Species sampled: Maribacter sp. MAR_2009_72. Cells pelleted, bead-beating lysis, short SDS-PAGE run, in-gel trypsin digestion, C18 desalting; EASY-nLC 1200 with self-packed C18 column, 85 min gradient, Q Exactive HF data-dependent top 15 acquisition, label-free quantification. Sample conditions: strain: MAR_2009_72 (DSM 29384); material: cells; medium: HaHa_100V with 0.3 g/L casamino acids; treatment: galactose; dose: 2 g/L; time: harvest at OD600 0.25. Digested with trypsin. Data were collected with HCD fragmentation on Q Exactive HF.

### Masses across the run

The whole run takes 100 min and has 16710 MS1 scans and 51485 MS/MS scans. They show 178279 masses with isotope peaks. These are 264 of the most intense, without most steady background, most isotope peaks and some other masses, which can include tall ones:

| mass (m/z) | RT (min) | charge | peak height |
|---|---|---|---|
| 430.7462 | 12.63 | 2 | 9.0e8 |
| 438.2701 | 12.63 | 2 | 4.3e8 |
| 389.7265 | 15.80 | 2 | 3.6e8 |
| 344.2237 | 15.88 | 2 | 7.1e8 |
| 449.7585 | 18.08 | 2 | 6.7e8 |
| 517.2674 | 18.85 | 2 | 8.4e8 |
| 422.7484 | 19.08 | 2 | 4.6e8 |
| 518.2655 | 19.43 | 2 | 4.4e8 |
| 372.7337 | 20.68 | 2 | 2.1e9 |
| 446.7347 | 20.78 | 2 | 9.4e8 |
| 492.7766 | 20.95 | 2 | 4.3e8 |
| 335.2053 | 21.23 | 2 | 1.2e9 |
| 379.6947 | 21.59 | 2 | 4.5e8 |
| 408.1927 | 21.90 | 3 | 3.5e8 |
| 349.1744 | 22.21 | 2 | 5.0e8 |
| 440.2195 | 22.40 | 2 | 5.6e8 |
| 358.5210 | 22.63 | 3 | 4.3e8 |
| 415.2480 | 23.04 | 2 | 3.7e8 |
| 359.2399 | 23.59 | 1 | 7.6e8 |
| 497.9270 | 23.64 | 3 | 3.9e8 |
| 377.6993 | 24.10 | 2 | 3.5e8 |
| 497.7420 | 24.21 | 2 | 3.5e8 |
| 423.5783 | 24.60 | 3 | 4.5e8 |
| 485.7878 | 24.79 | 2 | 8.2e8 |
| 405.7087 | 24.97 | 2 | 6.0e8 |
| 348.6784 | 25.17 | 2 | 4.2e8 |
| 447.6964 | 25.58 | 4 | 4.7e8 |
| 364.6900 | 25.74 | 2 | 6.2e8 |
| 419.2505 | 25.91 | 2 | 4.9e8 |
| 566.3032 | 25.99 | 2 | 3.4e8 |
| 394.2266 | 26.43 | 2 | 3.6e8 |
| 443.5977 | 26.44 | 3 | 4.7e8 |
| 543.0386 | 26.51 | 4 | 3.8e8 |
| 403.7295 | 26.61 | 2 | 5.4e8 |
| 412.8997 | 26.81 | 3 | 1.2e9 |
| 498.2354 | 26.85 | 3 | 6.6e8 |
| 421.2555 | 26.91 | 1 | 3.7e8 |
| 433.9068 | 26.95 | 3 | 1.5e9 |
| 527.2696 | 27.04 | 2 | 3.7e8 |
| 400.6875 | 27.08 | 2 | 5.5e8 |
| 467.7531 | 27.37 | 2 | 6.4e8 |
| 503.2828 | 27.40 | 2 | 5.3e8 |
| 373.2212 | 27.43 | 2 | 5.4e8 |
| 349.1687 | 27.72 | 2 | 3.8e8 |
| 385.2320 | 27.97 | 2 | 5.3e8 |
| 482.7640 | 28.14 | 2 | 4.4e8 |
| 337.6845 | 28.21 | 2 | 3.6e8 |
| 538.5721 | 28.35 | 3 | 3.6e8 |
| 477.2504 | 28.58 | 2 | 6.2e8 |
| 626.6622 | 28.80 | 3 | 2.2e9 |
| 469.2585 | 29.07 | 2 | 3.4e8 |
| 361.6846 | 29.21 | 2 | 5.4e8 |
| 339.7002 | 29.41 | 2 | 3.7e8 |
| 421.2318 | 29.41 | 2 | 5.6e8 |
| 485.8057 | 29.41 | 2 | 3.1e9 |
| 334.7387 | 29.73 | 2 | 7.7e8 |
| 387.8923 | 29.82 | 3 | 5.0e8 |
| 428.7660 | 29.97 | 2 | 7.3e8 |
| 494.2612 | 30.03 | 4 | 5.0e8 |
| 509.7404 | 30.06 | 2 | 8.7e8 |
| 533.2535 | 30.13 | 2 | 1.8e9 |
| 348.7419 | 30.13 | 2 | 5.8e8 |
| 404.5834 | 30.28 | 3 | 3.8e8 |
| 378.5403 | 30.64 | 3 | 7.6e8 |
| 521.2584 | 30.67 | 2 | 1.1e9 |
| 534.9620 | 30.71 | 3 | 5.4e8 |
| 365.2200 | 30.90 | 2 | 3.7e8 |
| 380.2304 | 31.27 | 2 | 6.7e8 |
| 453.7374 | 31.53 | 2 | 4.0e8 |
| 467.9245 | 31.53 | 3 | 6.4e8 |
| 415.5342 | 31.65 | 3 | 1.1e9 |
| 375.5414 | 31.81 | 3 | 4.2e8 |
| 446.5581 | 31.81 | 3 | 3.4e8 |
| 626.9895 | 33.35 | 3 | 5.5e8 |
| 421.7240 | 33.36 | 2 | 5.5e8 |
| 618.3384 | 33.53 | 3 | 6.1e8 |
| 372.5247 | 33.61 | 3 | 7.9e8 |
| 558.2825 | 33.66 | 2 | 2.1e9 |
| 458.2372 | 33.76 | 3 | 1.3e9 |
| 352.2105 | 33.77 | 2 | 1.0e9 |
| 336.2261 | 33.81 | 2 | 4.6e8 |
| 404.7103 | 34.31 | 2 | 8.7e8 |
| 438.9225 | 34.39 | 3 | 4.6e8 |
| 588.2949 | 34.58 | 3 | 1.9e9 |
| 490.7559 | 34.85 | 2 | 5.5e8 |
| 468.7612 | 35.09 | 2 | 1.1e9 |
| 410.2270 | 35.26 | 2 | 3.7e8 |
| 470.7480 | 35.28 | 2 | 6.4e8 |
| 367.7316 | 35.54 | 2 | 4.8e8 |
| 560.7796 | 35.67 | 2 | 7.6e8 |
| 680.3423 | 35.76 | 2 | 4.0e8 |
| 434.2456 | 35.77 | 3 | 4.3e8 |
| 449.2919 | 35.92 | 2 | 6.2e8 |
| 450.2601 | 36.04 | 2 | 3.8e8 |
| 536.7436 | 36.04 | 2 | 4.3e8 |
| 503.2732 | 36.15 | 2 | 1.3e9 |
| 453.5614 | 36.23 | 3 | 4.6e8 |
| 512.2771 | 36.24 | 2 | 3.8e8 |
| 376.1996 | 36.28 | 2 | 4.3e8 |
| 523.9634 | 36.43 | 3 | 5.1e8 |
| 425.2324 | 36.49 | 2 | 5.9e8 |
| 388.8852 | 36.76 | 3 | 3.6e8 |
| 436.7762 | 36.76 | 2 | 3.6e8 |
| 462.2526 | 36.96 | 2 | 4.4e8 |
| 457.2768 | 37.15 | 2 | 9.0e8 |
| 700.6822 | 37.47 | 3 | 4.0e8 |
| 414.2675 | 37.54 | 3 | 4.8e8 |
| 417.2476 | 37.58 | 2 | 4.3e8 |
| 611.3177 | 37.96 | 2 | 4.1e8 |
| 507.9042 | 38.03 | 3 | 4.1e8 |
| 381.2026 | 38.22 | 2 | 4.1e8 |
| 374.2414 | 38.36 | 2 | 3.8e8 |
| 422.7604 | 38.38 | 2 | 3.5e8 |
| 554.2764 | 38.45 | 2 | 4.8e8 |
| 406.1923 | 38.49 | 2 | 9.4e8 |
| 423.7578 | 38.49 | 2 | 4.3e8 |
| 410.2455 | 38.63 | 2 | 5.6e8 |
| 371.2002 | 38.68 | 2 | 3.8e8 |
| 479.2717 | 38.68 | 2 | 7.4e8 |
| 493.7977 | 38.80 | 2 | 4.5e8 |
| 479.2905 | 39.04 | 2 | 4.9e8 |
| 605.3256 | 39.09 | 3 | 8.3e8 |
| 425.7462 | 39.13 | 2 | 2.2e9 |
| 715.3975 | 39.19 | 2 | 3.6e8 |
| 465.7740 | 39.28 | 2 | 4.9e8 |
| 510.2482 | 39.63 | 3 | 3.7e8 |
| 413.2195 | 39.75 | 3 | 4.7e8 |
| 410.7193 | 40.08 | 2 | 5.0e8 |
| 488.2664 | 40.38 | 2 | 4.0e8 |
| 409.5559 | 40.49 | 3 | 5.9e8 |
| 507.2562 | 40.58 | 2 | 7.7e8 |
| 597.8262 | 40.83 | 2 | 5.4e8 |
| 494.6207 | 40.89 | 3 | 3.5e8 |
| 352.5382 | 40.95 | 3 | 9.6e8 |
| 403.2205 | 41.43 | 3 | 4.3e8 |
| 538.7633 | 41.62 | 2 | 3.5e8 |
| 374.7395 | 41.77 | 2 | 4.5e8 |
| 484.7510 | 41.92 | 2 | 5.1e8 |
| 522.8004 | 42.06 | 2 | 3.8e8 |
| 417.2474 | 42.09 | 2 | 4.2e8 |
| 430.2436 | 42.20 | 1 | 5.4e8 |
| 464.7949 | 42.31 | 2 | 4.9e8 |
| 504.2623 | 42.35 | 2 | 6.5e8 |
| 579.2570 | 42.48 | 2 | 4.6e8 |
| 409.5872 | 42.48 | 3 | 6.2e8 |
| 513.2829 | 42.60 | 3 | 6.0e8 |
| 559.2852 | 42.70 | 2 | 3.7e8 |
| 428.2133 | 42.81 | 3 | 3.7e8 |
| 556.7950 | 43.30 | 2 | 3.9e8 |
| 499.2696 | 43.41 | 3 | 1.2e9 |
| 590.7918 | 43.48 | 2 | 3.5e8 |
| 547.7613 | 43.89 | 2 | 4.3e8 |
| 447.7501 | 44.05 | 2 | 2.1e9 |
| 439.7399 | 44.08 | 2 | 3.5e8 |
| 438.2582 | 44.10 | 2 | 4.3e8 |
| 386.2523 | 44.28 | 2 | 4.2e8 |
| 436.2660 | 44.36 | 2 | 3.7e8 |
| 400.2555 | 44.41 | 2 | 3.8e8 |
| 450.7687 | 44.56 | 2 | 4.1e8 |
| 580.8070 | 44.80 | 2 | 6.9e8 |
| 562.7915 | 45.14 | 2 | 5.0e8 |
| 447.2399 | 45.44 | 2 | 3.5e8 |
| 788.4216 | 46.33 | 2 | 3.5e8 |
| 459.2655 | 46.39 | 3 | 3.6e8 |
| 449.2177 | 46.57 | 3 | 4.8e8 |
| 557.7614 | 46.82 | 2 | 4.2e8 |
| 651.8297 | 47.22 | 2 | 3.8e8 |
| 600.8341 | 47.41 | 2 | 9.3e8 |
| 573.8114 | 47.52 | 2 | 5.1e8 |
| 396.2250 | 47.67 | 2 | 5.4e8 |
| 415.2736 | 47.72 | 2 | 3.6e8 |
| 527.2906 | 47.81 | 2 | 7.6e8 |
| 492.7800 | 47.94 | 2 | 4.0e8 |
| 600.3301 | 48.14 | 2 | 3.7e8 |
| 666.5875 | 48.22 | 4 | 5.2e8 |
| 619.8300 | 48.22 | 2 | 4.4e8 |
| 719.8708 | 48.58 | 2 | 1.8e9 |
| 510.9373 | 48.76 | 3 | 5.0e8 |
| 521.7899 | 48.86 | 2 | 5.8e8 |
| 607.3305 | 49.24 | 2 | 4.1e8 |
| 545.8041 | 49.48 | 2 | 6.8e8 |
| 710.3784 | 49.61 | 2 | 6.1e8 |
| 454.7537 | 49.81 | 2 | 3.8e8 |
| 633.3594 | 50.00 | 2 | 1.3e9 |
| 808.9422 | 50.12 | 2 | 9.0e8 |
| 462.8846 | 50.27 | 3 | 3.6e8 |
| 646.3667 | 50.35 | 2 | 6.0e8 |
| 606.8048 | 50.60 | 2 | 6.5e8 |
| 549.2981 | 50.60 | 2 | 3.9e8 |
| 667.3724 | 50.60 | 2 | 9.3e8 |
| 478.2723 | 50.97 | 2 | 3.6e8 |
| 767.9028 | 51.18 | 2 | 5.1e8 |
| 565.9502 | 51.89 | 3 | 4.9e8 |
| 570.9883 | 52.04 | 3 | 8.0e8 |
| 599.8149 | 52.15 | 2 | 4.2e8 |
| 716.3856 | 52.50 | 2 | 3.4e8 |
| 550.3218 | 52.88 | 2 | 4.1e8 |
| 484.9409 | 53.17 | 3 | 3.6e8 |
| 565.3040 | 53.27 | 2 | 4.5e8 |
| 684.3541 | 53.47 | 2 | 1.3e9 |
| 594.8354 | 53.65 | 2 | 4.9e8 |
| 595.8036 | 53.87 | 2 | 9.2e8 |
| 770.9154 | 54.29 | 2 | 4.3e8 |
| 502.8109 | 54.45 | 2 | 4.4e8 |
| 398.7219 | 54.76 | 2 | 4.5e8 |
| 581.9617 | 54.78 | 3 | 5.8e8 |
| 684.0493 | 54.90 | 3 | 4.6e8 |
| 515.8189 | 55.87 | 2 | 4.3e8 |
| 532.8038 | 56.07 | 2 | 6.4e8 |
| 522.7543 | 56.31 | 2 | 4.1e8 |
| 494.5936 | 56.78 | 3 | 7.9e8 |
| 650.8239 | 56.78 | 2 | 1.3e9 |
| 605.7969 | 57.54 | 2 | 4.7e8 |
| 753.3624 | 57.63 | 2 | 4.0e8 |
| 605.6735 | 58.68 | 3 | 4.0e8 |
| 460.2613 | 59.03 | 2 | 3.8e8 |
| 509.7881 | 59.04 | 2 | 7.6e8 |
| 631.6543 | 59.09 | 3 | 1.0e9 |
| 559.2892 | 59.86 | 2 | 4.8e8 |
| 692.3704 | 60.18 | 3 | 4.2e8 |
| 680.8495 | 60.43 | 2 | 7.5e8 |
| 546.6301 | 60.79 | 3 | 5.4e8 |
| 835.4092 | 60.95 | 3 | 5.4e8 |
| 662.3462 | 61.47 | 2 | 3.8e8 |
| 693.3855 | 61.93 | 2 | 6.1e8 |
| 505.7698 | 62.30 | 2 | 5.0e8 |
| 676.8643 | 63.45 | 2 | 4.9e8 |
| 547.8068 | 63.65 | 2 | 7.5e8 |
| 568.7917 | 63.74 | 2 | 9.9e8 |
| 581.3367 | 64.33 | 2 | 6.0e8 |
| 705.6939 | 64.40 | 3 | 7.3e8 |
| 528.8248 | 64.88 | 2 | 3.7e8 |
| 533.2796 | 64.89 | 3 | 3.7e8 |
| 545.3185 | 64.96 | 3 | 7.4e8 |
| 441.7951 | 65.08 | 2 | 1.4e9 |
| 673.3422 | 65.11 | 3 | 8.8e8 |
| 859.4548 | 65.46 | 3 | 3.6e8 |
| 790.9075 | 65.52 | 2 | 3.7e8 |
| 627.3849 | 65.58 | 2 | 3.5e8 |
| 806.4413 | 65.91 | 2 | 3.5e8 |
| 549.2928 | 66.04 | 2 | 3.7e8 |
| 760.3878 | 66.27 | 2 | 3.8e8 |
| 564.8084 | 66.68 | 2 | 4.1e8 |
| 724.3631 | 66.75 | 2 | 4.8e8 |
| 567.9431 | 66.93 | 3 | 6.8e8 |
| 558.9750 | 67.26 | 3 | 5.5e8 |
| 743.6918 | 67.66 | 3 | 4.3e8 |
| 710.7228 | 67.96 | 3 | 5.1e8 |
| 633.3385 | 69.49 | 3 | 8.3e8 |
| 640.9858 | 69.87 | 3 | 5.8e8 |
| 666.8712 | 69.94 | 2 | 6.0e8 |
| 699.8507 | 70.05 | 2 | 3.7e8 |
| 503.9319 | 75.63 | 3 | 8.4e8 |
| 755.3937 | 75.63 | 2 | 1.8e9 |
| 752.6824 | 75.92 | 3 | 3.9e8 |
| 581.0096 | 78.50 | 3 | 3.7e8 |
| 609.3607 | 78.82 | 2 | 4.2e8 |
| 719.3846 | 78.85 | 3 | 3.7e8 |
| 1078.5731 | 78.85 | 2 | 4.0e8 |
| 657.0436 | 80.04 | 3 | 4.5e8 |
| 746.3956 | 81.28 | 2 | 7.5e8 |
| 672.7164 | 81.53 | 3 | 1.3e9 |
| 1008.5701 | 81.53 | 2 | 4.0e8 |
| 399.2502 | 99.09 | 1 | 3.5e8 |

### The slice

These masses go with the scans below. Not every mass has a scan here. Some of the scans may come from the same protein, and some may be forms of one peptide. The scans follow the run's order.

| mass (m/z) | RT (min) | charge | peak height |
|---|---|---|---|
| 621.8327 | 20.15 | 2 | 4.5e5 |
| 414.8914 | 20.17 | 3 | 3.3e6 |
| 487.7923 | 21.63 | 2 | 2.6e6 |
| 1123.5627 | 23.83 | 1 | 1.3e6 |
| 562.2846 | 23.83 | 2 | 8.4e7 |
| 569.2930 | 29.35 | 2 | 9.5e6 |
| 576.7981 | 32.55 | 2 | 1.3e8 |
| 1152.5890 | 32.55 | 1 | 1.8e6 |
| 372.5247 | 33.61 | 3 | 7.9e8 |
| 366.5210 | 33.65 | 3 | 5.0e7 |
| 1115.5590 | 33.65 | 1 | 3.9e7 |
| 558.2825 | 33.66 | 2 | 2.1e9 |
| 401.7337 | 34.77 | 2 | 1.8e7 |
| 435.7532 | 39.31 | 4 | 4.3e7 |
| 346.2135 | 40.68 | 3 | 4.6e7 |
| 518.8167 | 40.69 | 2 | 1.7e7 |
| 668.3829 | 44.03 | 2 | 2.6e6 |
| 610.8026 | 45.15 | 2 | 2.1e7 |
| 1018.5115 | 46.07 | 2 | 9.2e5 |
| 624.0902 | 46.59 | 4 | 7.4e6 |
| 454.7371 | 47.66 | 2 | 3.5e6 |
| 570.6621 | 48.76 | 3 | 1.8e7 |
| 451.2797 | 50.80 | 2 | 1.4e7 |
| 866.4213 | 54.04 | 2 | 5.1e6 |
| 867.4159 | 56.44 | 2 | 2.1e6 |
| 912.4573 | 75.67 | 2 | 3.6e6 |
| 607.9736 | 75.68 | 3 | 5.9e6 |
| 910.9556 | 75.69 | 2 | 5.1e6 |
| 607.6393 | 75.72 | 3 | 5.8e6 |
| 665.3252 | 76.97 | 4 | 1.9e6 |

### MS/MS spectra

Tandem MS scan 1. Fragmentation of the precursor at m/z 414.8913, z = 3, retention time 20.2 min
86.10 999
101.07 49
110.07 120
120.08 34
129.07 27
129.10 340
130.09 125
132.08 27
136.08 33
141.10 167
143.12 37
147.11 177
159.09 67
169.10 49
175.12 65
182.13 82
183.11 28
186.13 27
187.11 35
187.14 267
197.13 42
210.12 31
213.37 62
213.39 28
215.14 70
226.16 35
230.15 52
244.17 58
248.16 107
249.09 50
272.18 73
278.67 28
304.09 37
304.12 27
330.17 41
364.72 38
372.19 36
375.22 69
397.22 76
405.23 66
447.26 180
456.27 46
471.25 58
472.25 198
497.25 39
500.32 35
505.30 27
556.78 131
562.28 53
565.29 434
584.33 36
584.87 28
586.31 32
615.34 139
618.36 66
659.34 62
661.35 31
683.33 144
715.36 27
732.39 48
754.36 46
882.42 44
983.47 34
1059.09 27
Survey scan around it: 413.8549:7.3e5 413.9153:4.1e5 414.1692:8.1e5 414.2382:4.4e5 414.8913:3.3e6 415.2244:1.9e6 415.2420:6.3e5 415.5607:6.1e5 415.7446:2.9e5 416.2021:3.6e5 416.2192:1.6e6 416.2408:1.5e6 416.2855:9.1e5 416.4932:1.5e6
Proposed sequence: IWRQPN[Deamidated]AQTK
Probability: 95%
Fragment annotation:
86.10	imm. L/I
101.07	imm. Q
129.10	y1-H2O
130.09	y1-NH3
147.11	y1
159.09	imm. W
230.15	y2-H2O
248.16	y2
272.18	a2
330.17	y6^2
447.26	y4
456.27	b3
471.25	WRQ internal
472.25	y8^2
497.25	RQPN[Deamidated] internal
556.78	y9-NH3^2
562.28	y5
565.29	y9^2
584.33	b4
659.34	y6

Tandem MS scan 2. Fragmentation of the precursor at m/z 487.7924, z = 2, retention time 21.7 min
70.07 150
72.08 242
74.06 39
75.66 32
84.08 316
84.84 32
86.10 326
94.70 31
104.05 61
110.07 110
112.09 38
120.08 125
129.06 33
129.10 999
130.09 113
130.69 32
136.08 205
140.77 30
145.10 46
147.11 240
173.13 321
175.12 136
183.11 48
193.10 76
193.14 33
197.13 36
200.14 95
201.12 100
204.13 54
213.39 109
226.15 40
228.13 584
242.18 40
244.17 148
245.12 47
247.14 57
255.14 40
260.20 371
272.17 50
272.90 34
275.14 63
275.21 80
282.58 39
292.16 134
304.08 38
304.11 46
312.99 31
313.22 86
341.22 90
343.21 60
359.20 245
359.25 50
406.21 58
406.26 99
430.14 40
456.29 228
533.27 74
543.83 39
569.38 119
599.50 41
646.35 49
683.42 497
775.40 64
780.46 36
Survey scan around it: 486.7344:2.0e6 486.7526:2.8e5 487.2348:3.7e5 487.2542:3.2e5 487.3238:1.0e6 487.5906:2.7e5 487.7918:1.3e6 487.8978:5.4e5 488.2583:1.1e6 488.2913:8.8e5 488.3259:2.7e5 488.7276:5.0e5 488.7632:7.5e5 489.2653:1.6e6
Proposed sequence: YKNIIAPR
Probability: 85%
Not ruled out: YKNILAPR (15%)
Protein: Type IX secretion system membrane protein, PorP/SprF family (SAMN05192545_2118, A0ABY0UK84, Maribacter dokdonensis)
Fragment annotation, assuming the first:
70.07	imm. P
84.08	imm. K-NH3
86.10	imm. L/I
112.09	imm. R-NH3
136.08	imm. Y
175.12	y1
255.14	y2-NH3
272.17	y2
275.14	b2-NH3
292.16	b2
341.22	NII internal
343.21	y3
406.21	b3
406.26	y7^2
456.29	y4
569.38	y5
683.42	y6

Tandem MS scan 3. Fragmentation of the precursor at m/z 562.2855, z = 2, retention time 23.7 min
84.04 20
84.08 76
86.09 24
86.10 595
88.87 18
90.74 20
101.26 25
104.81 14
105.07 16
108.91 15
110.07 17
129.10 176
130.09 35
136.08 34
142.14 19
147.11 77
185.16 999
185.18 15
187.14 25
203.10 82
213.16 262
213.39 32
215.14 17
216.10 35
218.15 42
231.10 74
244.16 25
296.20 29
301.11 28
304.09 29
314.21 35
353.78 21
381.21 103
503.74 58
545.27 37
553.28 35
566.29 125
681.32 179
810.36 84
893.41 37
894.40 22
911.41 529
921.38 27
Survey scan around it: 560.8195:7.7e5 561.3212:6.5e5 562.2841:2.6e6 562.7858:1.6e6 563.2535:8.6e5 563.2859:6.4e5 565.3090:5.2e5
Proposed sequence: VITEDGQYAK
Probability: 99%
Fragment annotation:
84.04	imm. E-H2O
84.08	imm. K-NH3
86.10	imm. L/I
129.10	y1-H2O
130.09	y1-NH3
136.08	imm. Y
147.11	y1
185.16	a2
187.14	IT-CO internal
203.10	TE-CO internal
213.16	b2
215.14	IT internal
218.15	y2
231.10	TE internal
296.20	b3-H2O
301.11	DGQ internal
314.21	b3
381.21	y3
503.74	y9-H2O^2
553.28	precursor-H2O^2
566.29	y5
681.32	y6
810.36	y7
911.41	y8

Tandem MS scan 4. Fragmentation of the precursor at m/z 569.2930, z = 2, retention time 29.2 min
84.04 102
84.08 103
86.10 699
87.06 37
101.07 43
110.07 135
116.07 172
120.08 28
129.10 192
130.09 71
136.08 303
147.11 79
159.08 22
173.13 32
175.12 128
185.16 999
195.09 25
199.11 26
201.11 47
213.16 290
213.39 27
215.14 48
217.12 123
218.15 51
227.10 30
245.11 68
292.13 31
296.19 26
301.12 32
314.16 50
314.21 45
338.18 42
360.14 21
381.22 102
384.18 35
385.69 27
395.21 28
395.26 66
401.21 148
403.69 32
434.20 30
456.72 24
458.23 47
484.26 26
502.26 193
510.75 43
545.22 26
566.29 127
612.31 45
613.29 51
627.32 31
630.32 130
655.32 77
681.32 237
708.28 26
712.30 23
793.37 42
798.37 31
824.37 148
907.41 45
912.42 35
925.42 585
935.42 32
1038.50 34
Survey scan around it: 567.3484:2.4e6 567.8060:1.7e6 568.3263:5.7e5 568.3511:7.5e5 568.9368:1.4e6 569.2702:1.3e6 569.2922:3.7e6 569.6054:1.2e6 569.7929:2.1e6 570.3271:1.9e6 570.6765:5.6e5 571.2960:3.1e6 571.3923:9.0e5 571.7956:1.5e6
Relative to scan 3, the neutral mass is about 14.02 Da heavier. The peaks in common include that scan's b2, b3, y1, y2, y3, y5 and y6. Moved by the same mass: scan 3's y7 to 824.37, y8 to 925.42.
Proposed sequence: VITE[Methyl]DGQYAK
Probability: 90%
Fragment annotation:
84.04	imm. Q-NH3
84.08	imm. K-NH3
86.10	imm. L/I
101.07	imm. Q
129.10	y1-H2O
130.09	y1-NH3
136.08	imm. Y
147.11	y1
185.16	a2
213.16	b2
215.14	IT internal
217.12	TE[Methyl]-CO internal
218.15	y2
227.10	TE[Methyl]-H2O internal
245.11	TE[Methyl] internal
292.13	QY internal
296.19	b3-H2O
301.12	DGQ internal
314.21	b3
360.14	TE[Methyl]D internal
381.22	y3
403.69	y7-H2O^2
510.75	y9-H2O^2
566.29	y5
681.32	y6
824.37	y7
907.41	y8-H2O
925.42	y8
1038.50	y9

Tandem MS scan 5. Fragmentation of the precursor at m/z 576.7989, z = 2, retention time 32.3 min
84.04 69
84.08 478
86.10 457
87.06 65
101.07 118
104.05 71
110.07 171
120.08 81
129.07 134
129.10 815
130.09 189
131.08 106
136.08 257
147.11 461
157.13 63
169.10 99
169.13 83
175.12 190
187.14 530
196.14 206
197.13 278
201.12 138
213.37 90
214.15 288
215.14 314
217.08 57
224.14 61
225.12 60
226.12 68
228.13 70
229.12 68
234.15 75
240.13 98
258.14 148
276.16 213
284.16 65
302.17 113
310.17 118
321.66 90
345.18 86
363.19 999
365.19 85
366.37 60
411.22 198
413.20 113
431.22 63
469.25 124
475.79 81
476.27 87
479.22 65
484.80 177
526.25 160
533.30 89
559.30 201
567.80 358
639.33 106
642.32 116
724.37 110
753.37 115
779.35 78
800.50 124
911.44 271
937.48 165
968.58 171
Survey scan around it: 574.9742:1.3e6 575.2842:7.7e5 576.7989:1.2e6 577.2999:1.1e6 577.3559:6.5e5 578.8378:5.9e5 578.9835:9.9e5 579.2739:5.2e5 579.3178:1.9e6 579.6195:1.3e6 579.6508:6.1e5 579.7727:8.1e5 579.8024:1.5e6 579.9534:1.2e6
Proposed sequence: QIGTNIDTYK
Probability: 99%
Fragment annotation:
84.04	imm. Q-NH3
84.08	imm. K-NH3
86.10	imm. L/I
87.06	imm. N
101.07	a1
129.10	y1-H2O
130.09	y1-NH3
136.08	imm. Y
147.11	y1
214.15	a2
224.14	b2-H2O
225.12	b2-NH3
310.17	y2
411.22	y3
526.25	y4
567.80	precursor-H2O^2
639.33	y5
724.37	b7-H2O
753.37	y6
911.44	y8

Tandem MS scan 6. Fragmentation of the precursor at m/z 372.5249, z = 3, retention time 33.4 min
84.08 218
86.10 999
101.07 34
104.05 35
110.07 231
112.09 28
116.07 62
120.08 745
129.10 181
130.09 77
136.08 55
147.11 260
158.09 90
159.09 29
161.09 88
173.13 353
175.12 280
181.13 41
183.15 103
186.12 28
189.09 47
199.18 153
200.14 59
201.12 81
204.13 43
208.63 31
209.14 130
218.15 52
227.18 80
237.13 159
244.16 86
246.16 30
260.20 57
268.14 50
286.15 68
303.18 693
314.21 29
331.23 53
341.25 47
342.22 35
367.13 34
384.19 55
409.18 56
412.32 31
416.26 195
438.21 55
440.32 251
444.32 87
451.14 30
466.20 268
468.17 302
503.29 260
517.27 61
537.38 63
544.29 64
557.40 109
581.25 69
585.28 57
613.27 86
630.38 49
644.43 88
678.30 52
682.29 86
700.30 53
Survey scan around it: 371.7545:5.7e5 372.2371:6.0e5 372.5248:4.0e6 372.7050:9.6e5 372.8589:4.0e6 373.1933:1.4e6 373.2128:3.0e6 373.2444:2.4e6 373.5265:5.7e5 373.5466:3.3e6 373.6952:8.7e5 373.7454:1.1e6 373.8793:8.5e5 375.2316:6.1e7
Proposed sequence: HVGDGFSIGAR
Probability: 99%
Fragment annotation:
86.10	imm. L/I
110.07	imm. H
112.09	imm. R-NH3
120.08	imm. F
158.09	y1-NH3
173.13	SI-CO internal
175.12	y1
201.12	SI internal
208.63	y4^2
209.14	a2
237.13	b2
246.16	y2
286.15	y3-NH3
303.18	y3
409.18	b4
416.26	y4
438.21	a5
466.20	b5
503.29	y5
585.28	a6
613.27	b6
682.29	b7-H2O
700.30	b7

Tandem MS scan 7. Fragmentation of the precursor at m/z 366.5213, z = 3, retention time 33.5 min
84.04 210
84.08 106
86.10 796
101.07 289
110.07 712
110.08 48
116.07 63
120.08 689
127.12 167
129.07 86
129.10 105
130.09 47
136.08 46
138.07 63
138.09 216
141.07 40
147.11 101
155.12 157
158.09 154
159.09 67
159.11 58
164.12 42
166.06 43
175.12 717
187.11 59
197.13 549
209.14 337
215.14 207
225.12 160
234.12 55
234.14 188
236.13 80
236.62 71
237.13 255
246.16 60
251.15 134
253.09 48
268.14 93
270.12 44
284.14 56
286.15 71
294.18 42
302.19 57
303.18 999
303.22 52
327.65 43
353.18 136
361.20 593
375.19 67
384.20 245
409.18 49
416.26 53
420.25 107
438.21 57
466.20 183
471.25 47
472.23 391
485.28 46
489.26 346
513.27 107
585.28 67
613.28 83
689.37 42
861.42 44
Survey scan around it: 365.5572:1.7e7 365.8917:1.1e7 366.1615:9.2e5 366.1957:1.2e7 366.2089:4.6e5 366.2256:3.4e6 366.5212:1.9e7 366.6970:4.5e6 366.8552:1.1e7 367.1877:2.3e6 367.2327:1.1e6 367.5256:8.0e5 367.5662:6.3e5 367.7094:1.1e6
Relative to scan 6, the neutral mass is about 18.01 Da lighter. Shared peaks include that scan's b2, b4, b5, b6, y1, y2, y3 and y4. Moved by the same mass: scan 6's y5 to 485.28.
Proposed sequence: HVGDGFS[Dehydrated]IGAR
Probability: 90%
Fragment annotation:
86.10	imm. L/I
101.07	GA-CO internal
110.07	imm. H
120.08	imm. F
129.07	GA internal
158.09	y1-NH3
175.12	y1
209.14	a2
237.13	b2
246.16	y2
286.15	y3-NH3
303.18	y3
409.18	b4
416.26	y4
438.21	a5
466.20	b5
472.23	y10-NH3^2
485.28	y5
585.28	a6
613.28	b6
689.37	y7
861.42	y9

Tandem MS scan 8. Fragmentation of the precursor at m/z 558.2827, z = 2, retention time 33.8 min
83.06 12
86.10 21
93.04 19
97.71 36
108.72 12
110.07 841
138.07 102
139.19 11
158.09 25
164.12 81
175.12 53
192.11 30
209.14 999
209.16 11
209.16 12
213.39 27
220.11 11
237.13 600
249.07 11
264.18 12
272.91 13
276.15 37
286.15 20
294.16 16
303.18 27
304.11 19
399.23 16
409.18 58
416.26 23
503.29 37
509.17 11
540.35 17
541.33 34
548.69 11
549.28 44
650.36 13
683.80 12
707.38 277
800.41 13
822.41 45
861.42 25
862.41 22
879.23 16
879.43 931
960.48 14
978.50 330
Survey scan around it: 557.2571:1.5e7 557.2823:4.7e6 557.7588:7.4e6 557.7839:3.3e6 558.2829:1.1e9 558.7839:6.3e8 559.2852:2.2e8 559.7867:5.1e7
The same neutral mass as scan 6, at another charge and at about the same time. The peaks in common include that scan's b2, b4, y1, y3, y4 and y5.
Proposed sequence: HVGDGFSIGAR
Probability: 99%
Fragment annotation:
86.10	imm. L/I
110.07	imm. H
158.09	y1-NH3
175.12	y1
209.14	a2
237.13	b2
276.15	b3-H2O
286.15	y3-NH3
294.16	b3
303.18	y3
399.23	y4-NH3
409.18	b4
416.26	y4
503.29	y5
549.28	precursor-H2O^2
650.36	y6
707.38	y7
822.41	y8
861.42	y9-H2O
862.41	y9-NH3
879.43	y9
960.48	y10-H2O
978.50	y10

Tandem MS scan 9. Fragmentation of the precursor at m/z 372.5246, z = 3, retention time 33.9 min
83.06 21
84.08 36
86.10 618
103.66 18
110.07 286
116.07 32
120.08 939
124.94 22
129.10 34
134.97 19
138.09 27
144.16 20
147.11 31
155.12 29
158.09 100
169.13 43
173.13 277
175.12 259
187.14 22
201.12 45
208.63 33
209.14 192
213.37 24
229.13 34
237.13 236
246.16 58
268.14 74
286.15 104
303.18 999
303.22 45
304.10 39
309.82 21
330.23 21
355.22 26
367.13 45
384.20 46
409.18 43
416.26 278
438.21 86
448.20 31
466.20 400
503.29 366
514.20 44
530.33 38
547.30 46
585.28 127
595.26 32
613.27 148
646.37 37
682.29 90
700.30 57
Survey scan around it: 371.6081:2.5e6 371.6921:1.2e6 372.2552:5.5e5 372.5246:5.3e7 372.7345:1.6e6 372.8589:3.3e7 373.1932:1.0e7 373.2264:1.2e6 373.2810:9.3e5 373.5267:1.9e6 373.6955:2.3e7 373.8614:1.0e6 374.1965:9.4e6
Same precursor as scan 6. Shared peaks include scan 6's b6, b7, y1, y2, y3, y4, y4^2 and y5.
Proposed sequence: HVGDGFSIGAR
Probability: 99%
Fragment annotation:
86.10	imm. L/I
110.07	imm. H
120.08	imm. F
158.09	y1-NH3
173.13	SI-CO internal
175.12	y1
201.12	SI internal
208.63	y4^2
209.14	a2
229.13	y2-NH3
237.13	b2
246.16	y2
286.15	y3-NH3
303.18	y3
409.18	b4
416.26	y4
438.21	a5
448.20	b5-H2O
466.20	b5
503.29	y5
585.28	a6
595.26	b6-H2O
613.27	b6
682.29	b7-H2O
700.30	b7

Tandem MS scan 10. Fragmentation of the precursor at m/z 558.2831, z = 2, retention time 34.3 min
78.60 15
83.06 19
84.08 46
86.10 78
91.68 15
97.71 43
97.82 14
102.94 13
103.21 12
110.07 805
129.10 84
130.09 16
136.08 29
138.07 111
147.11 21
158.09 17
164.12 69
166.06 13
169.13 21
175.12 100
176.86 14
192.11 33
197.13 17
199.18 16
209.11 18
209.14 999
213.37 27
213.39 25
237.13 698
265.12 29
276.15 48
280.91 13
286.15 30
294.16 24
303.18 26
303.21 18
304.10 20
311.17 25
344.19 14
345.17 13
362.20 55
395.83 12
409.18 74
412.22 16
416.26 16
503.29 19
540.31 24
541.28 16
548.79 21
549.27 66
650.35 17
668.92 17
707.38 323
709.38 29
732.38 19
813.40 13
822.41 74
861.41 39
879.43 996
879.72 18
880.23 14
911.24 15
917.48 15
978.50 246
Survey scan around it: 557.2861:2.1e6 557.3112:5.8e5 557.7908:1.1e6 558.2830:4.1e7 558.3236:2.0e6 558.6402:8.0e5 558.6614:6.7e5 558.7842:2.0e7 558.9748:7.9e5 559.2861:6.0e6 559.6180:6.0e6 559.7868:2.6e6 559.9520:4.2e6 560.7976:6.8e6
The same neutral mass as scan 9, in a different charge state and at about the same time. The peaks in common include that scan's b2, b4, y1, y3, y4 and y5.
Proposed sequence: HVGDGFSIGAR
Probability: 99%
Fragment annotation:
86.10	imm. L/I
110.07	imm. H
158.09	y1-NH3
175.12	y1
209.14	a2
237.13	b2
276.15	b3-H2O
286.15	y3-NH3
294.16	b3
303.18	y3
409.18	b4
416.26	y4
503.29	y5
549.27	precursor-H2O^2
650.35	y6
707.38	y7
813.40	b8
822.41	y8
861.41	y9-H2O
879.43	y9
978.50	y10

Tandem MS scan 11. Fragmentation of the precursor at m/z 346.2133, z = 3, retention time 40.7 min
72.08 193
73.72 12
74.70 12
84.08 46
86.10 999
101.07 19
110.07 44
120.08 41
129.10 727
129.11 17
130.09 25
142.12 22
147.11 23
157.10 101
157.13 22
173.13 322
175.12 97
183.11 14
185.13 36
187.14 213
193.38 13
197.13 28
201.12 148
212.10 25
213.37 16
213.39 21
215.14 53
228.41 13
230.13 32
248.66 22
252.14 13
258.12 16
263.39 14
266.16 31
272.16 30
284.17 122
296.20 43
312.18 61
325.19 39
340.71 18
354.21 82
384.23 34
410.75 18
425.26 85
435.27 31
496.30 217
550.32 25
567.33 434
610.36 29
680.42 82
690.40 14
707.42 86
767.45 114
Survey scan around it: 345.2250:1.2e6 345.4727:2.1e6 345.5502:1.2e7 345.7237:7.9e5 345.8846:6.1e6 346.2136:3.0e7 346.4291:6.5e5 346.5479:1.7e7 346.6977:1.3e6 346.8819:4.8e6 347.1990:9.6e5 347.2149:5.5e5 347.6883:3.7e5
Proposed sequence: GVLSIAALHR
Probability: 99%
Protein: Type IX secretion system membrane protein, PorP/SprF family (SAMN05192545_2118, A0ABY0UK84, Maribacter dokdonensis)
Fragment annotation:
72.08	imm. V
86.10	imm. L/I
110.07	imm. H
129.10	a2
157.10	b2
157.13	IA-CO internal
173.13	LS-CO internal
175.12	y1
183.11	LS-H2O internal
185.13	IA internal
201.12	LS internal
248.66	y4^2
272.16	SIA internal
284.17	y5^2
312.18	y2
340.71	y6^2
384.23	y7^2
425.26	y3
496.30	y4
567.33	y5
680.42	y6
767.45	y7

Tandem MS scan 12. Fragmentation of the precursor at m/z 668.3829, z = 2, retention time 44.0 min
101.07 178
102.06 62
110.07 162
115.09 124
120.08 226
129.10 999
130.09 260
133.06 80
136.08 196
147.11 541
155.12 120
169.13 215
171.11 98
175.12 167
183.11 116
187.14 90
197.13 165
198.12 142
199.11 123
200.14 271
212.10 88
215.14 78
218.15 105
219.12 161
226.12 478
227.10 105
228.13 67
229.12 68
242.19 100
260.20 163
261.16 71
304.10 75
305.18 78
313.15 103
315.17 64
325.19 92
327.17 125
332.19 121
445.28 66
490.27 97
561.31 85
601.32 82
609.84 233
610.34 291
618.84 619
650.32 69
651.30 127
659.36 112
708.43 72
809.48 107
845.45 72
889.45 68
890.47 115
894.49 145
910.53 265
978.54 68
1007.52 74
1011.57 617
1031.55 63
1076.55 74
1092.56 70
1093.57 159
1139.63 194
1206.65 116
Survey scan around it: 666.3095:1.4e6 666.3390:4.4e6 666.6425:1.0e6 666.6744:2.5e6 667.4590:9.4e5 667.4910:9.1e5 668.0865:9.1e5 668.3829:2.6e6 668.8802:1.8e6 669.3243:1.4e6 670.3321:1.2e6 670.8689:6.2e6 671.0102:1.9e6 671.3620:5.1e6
Proposed sequence: KLDSFNIAINAK as its M+2 isotope
Probability: 85%
Fragment annotation:
120.08	imm. F
129.10	y1-H2O
130.09	y1-NH3
147.11	y1
200.14	y2-H2O
218.15	y2
242.19	b2
315.17	y3-NH3
332.19	y3
445.28	y4
1092.56	y10
1093.57	y10 13C

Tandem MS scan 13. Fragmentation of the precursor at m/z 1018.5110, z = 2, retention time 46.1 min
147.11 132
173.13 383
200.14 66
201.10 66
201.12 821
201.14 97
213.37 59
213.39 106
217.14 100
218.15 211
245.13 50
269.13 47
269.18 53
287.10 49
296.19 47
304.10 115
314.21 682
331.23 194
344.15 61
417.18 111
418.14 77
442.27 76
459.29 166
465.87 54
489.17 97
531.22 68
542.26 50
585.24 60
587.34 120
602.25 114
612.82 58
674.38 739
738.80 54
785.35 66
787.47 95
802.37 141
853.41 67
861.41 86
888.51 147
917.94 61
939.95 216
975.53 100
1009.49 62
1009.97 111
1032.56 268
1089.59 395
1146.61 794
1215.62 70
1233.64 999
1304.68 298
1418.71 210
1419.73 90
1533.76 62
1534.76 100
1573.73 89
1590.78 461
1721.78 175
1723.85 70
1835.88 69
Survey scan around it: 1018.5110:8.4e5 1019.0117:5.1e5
Proposed sequence: TVLMGDNASGGGSTISQQLAK as its M+1 isotope
Probability: 99%
Fragment annotation:
147.11	y1
173.13	a2
200.14	y2-H2O
201.12	b2
217.14	LM-CO internal
218.15	y2
245.13	LM internal
287.10	GDN internal
296.19	b3-H2O
304.10	MGD internal
314.21	b3
331.23	y3
344.15	SQQ internal
417.18	LMGD internal
418.14	MGDN internal
442.27	y4-NH3
459.29	y4
587.34	y5
674.38	y6
785.35	b8-NH3
787.47	y7
802.37	b8
861.41	y18^2
888.51	y8
917.94	y19^2
975.53	y9
1009.49	precursor-NH3^2
1032.56	y10
1089.59	y11
1146.61	y12
1215.62	y13-H2O
1233.64	y13
1304.68	y14
1418.71	y15
1533.76	y16
1534.76	y16 13C
1573.73	y17-NH3
1590.78	y17
1721.78	y18

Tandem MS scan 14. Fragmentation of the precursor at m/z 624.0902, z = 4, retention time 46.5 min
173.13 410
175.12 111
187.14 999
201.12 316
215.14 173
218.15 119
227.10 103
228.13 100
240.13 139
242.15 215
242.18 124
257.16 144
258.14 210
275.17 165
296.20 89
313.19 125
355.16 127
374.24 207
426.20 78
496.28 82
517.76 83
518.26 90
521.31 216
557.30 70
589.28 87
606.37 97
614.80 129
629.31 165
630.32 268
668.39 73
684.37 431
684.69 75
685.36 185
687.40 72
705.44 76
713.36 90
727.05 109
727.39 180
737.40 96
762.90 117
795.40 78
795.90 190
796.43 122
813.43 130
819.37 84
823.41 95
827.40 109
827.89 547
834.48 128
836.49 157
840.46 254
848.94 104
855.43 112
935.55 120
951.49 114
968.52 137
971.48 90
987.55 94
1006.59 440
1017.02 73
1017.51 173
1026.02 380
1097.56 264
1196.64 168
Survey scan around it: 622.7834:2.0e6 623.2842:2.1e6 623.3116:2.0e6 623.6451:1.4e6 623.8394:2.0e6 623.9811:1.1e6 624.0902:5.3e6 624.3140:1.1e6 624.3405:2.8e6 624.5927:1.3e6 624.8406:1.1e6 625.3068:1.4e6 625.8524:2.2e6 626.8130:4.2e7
Proposed sequence: VTIKPEQATAEKVEQGVYFVQK as its M+1 isotope
Probability: 99%
Fragment annotation:
173.13	a2
201.12	b2
257.16	y2-H2O
258.14	y2-NH3
275.17	y2
296.20	b3-H2O
374.24	y3
426.20	PEQA internal
521.31	y4
668.39	b6
684.37	y5
727.05	y19^3
727.39	y12^2
762.90	b14^2
813.43	y14^2
840.46	y7
848.94	y15^2
951.49	y8-NH3
968.52	y8
1017.02	y18-H2O^2
1017.51	y18-NH3^2
1026.02	y18^2
1097.56	y9
1196.64	y10

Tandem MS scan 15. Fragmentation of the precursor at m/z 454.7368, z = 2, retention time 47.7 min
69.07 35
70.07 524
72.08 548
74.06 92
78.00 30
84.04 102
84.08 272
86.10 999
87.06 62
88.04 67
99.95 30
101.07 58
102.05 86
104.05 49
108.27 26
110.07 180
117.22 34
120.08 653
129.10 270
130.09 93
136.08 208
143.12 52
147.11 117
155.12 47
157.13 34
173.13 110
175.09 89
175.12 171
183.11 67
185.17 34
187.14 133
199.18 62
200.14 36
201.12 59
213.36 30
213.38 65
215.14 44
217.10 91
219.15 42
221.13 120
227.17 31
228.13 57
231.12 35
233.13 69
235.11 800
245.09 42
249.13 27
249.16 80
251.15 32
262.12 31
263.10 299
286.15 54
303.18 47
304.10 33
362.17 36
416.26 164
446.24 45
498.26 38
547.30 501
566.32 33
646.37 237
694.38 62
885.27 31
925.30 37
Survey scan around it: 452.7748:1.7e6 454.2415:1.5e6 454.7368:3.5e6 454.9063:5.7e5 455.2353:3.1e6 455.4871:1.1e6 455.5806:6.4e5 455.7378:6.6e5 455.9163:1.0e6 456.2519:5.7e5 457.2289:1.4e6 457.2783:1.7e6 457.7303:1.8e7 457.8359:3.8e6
Proposed sequence: DFVMIQR
Probability: 99%
Fragment annotation:
72.08	imm. V
84.04	imm. Q-NH3
86.10	imm. L/I
88.04	a1
101.07	imm. Q
104.05	imm. M
120.08	imm. F
175.12	y1
235.11	a2
245.09	b2-H2O
263.10	b2
286.15	y2-NH3
303.18	y2
362.17	b3
416.26	y3
547.30	y4
646.37	y5

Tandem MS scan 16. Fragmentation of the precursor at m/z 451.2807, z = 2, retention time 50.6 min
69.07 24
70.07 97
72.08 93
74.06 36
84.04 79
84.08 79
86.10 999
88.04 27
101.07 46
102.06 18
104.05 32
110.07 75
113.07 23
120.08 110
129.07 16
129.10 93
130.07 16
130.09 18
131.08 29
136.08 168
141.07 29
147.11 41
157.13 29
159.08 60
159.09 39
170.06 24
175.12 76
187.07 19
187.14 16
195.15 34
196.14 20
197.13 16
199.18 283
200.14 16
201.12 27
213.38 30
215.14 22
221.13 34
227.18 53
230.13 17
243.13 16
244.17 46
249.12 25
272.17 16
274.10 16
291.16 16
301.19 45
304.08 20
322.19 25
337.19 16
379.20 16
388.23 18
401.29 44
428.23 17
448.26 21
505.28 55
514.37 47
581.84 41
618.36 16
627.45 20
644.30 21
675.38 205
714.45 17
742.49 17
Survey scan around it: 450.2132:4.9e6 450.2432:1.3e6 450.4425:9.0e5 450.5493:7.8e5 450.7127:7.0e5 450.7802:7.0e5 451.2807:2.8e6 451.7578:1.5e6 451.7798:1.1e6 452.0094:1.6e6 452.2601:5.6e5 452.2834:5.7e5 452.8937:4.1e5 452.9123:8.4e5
Proposed sequence: LIGIGFGPK
Probability: 99%
Fragment annotation:
70.07	imm. P
84.08	imm. K-NH3
86.10	imm. L/I
120.08	imm. F
129.10	y1-H2O
130.09	y1-NH3
147.11	y1
199.18	a2
227.18	b2
244.17	y2
301.19	y3
448.26	y4
505.28	y5
618.36	y6
675.38	y7

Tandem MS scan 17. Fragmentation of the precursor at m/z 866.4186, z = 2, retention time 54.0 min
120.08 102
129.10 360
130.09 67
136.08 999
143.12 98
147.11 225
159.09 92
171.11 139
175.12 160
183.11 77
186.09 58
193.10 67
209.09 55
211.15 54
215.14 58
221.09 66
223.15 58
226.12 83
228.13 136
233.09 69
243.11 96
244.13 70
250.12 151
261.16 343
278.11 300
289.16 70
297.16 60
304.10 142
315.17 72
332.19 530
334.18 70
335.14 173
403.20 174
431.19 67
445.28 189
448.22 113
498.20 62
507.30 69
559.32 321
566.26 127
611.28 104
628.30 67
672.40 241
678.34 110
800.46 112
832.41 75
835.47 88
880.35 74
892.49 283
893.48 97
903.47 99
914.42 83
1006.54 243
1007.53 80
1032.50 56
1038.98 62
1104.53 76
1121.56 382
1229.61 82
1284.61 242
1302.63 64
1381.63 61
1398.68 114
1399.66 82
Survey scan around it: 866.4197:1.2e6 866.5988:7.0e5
Proposed sequence: LGYNYDNGYLNIANK
Probability: 99%
Fragment annotation:
129.10	y1-H2O
130.09	y1-NH3
136.08	imm. Y
143.12	a2
147.11	y1
171.11	b2
186.09	AN internal
193.10	GY-CO internal
221.09	GY internal
228.13	LN internal
244.13	y2-NH3
250.12	YN-CO internal
261.16	y2
278.11	YN internal
315.17	y3-NH3
332.19	y3
334.18	b3
335.14	GYN internal
431.19	b4-NH3
445.28	y4
448.22	b4
498.20	GYNY internal
559.32	y5
611.28	b5
672.40	y6
835.47	y7
880.35	b8-NH3
892.49	y8
1006.54	y9
1104.53	y10-NH3
1121.56	y10
1284.61	y11
1381.63	y12-NH3
1398.68	y12

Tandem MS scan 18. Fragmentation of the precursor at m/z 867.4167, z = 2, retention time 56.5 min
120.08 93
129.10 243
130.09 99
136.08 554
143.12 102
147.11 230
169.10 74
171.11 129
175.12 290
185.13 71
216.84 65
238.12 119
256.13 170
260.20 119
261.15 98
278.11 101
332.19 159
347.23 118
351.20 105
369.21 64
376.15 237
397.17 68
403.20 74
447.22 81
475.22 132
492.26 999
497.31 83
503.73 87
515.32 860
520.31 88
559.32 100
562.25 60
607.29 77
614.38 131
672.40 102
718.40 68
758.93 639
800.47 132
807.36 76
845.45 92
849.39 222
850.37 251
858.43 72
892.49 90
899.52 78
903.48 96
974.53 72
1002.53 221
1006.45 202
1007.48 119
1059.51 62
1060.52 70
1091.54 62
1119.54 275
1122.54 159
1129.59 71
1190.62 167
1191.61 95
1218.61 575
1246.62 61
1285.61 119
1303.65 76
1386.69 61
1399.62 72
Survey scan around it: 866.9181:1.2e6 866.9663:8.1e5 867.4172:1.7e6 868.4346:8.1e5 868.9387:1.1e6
Proposed sequence: LGYNYDN[Deamidated]GYLNIANK as its M+1 isotope
Probability: 90%
Fragment annotation:
129.10	y1-H2O
130.09	y1-NH3
136.08	imm. Y
143.12	a2
147.11	y1
171.11	b2
261.15	y2
332.19	y3
559.32	y5
672.40	y6
892.49	y8
1122.54	y10
1285.61	y11

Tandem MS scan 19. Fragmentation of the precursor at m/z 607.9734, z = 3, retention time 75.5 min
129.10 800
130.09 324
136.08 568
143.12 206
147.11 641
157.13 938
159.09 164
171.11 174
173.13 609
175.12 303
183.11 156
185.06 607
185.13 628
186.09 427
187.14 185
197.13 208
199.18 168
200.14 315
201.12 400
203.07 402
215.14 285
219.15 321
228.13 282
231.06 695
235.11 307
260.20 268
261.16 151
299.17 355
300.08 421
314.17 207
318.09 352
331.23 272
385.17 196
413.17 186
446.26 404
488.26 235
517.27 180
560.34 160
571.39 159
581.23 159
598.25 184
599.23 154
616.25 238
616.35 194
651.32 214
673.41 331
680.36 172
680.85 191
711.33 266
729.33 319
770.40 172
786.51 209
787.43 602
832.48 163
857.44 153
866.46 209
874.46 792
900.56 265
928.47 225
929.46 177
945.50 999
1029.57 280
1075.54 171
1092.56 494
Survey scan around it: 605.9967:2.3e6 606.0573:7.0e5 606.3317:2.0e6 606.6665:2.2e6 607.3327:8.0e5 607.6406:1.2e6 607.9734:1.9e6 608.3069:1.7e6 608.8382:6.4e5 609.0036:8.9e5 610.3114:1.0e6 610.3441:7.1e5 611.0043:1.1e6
Proposed sequence: DDSIANIFASNNIDAIK as its M+1 isotope
Probability: 99%
Fragment annotation:
129.10	y1-H2O
130.09	y1-NH3
147.11	y1
157.13	IA-CO internal
173.13	SI-CO internal
183.11	SI-H2O internal
185.13	IA internal
186.09	AN internal
200.14	NI-CO internal
201.12	SI internal
203.07	a2
228.13	NI internal
231.06	b2
260.20	y2
261.16	IF internal
299.17	IAN internal
300.08	b3-H2O
318.09	b3
331.23	y3
413.17	b4-H2O
446.26	y4
598.25	b6-H2O
599.23	b6-NH3
616.25	b6
711.33	b7-H2O
770.40	y7-NH3
787.43	y7
857.44	y8-NH3
874.46	y8
928.47	y9-NH3
945.50	y9
1075.54	y10-NH3
1092.56	y10

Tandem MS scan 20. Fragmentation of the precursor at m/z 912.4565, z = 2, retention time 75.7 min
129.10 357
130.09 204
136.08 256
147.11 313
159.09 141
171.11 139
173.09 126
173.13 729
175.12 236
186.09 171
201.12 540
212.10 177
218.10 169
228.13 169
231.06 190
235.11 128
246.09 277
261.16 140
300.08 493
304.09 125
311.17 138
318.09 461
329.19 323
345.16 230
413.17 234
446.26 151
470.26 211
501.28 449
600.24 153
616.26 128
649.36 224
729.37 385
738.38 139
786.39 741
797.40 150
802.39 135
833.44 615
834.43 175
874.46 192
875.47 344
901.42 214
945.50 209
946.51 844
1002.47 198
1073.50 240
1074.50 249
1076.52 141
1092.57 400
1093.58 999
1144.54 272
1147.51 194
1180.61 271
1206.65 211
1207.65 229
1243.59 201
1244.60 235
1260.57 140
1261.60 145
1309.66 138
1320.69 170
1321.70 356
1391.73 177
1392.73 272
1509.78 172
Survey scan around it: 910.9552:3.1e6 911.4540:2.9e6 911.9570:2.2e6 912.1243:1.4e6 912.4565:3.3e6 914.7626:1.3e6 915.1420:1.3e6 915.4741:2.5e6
Proposed sequence: DDSIAN[Deamidated]IFASNNIDAIK as its M+2 isotope
Probability: 80%
Not ruled out: DDSIANIFASNNIDAIK as its M+3 isotope (10%)
Fragment annotation, assuming the first:
129.10	y1-H2O
130.09	y1-NH3
147.11	y1
231.06	b2
300.08	b3-H2O
318.09	b3
413.17	b4-H2O
446.26	y4
874.46	y8
875.47	y8 13C
945.50	y9
946.51	y9 13C
1092.57	y10
1093.58	y10 13C
1320.69	y12
1321.70	y12 13C
1391.73	y13
1392.73	y13 13C

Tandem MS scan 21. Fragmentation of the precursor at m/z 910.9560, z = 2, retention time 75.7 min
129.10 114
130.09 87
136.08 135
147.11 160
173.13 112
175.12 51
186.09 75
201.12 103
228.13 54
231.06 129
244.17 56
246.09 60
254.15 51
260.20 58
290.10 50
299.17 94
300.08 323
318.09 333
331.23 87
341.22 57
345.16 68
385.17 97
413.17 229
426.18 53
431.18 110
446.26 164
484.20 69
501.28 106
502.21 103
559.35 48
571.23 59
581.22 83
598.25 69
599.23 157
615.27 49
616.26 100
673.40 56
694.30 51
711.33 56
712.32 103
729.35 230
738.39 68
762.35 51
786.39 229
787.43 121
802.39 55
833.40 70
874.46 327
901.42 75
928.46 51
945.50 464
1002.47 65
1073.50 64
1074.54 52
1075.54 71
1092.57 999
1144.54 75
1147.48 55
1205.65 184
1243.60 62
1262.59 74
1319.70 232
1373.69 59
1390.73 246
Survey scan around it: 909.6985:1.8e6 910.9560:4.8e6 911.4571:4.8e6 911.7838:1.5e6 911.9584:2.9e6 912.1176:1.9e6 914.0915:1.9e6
Proposed sequence: DDSIANIFASNNIDAIK
Probability: 99%
Fragment annotation:
129.10	y1-H2O
130.09	y1-NH3
147.11	y1
173.13	SI-CO internal
186.09	AN internal
201.12	SI internal
228.13	NI internal
231.06	b2
260.20	y2
290.10	a3
299.17	IAN internal
300.08	b3-H2O
318.09	b3
331.23	y3
413.17	b4-H2O
431.18	b4
446.26	y4
502.21	b5
559.35	y5
598.25	b6-H2O
599.23	b6-NH3
616.26	b6
673.40	y6
711.33	b7-H2O
712.32	b7-NH3
729.35	b7
787.43	y7
874.46	y8
945.50	y9
1075.54	y10-NH3
1092.57	y10
1205.65	y11
1319.70	y12
1390.73	y13

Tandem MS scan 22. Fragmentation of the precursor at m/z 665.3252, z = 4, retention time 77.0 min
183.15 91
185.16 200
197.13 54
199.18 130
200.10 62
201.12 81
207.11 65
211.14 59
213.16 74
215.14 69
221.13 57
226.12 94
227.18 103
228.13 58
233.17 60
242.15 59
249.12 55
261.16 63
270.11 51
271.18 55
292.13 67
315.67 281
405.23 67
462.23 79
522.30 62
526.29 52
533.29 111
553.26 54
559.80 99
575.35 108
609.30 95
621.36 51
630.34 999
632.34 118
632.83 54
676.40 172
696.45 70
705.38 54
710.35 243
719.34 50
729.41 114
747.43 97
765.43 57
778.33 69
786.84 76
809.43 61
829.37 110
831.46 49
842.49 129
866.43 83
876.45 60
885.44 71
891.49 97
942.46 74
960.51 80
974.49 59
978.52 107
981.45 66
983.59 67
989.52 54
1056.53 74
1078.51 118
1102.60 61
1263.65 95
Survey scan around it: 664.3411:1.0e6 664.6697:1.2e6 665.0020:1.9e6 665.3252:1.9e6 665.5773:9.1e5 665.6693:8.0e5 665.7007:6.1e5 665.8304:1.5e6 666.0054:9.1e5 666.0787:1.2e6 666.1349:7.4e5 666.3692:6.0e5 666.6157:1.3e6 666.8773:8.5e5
Proposed sequence: ANNDDTIWVHDYQLMLVPQMVR
Probability: 90%
Fragment annotation:
315.67	y5^2
405.23	y3
533.29	y4
630.34	y5
729.41	y6
778.33	b13-NH3^2
786.84	b13^2
842.49	y7
1056.53	y17-NH3^2

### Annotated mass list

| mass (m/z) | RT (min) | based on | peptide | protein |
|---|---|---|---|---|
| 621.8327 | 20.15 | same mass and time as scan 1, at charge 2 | IWRQPN[Deamidated]AQTK | - |
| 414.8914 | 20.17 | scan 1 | IWRQPN[Deamidated]AQTK | - |
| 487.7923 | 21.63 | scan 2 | YKNIIAPR | Type IX secretion system membrane protein, PorP/SprF family (A0ABY0UK84) |
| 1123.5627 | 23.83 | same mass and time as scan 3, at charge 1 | VITEDGQYAK | - |
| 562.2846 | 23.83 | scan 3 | VITEDGQYAK | - |
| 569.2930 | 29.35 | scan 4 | VITE[Methyl]DGQYAK | - |
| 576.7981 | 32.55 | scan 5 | QIGTNIDTYK | - |
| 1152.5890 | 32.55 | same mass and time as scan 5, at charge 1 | QIGTNIDTYK | - |
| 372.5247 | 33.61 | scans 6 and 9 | HVGDGFSIGAR | - |
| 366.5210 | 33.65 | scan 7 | HVGDGFS[Dehydrated]IGAR | - |
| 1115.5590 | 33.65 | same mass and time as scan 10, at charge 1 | HVGDGFSIGAR | - |
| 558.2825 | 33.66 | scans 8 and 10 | HVGDGFSIGAR | - |
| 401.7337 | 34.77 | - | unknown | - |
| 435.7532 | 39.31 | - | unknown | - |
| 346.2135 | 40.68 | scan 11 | GVLSIAALHR | Type IX secretion system membrane protein, PorP/SprF family (A0ABY0UK84) |
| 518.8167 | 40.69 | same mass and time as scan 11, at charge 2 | GVLSIAALHR | Type IX secretion system membrane protein, PorP/SprF family (A0ABY0UK84) |
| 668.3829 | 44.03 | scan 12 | KLDSFNIAINAK as its M+2 isotope | - |
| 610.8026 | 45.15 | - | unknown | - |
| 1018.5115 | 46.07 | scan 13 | TVLMGDNASGGGSTISQQLAK as its M+1 isotope | - |
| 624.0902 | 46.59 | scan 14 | VTIKPEQATAEKVEQGVYFVQK as its M+1 isotope | - |
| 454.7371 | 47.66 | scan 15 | DFVMIQR | - |
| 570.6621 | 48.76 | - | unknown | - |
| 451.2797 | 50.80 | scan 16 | LIGIGFGPK | - |
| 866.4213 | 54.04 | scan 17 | LGYNYDNGYLNIANK | - |
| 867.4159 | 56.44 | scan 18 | LGYNYDN[Deamidated]GYLNIANK as its M+1 isotope | - |
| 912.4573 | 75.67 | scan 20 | DDSIAN[Deamidated]IFASNNIDAIK as its M+2 isotope (uncertain) | - |
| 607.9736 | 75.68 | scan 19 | DDSIANIFASNNIDAIK as its M+1 isotope | - |
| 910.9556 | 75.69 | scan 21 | DDSIANIFASNNIDAIK | - |
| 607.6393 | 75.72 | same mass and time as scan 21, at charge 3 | DDSIANIFASNNIDAIK | - |
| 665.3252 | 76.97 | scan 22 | ANNDDTIWVHDYQLMLVPQMVR | - |

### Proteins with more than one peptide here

- Scans 2 and 11: 2 peptides of Type IX secretion system membrane protein, PorP/SprF family (SAMN05192545_2118, A0ABY0UK84, Maribacter dokdonensis). These scans cover residues 45-54 and 303-310 of its 312 residues.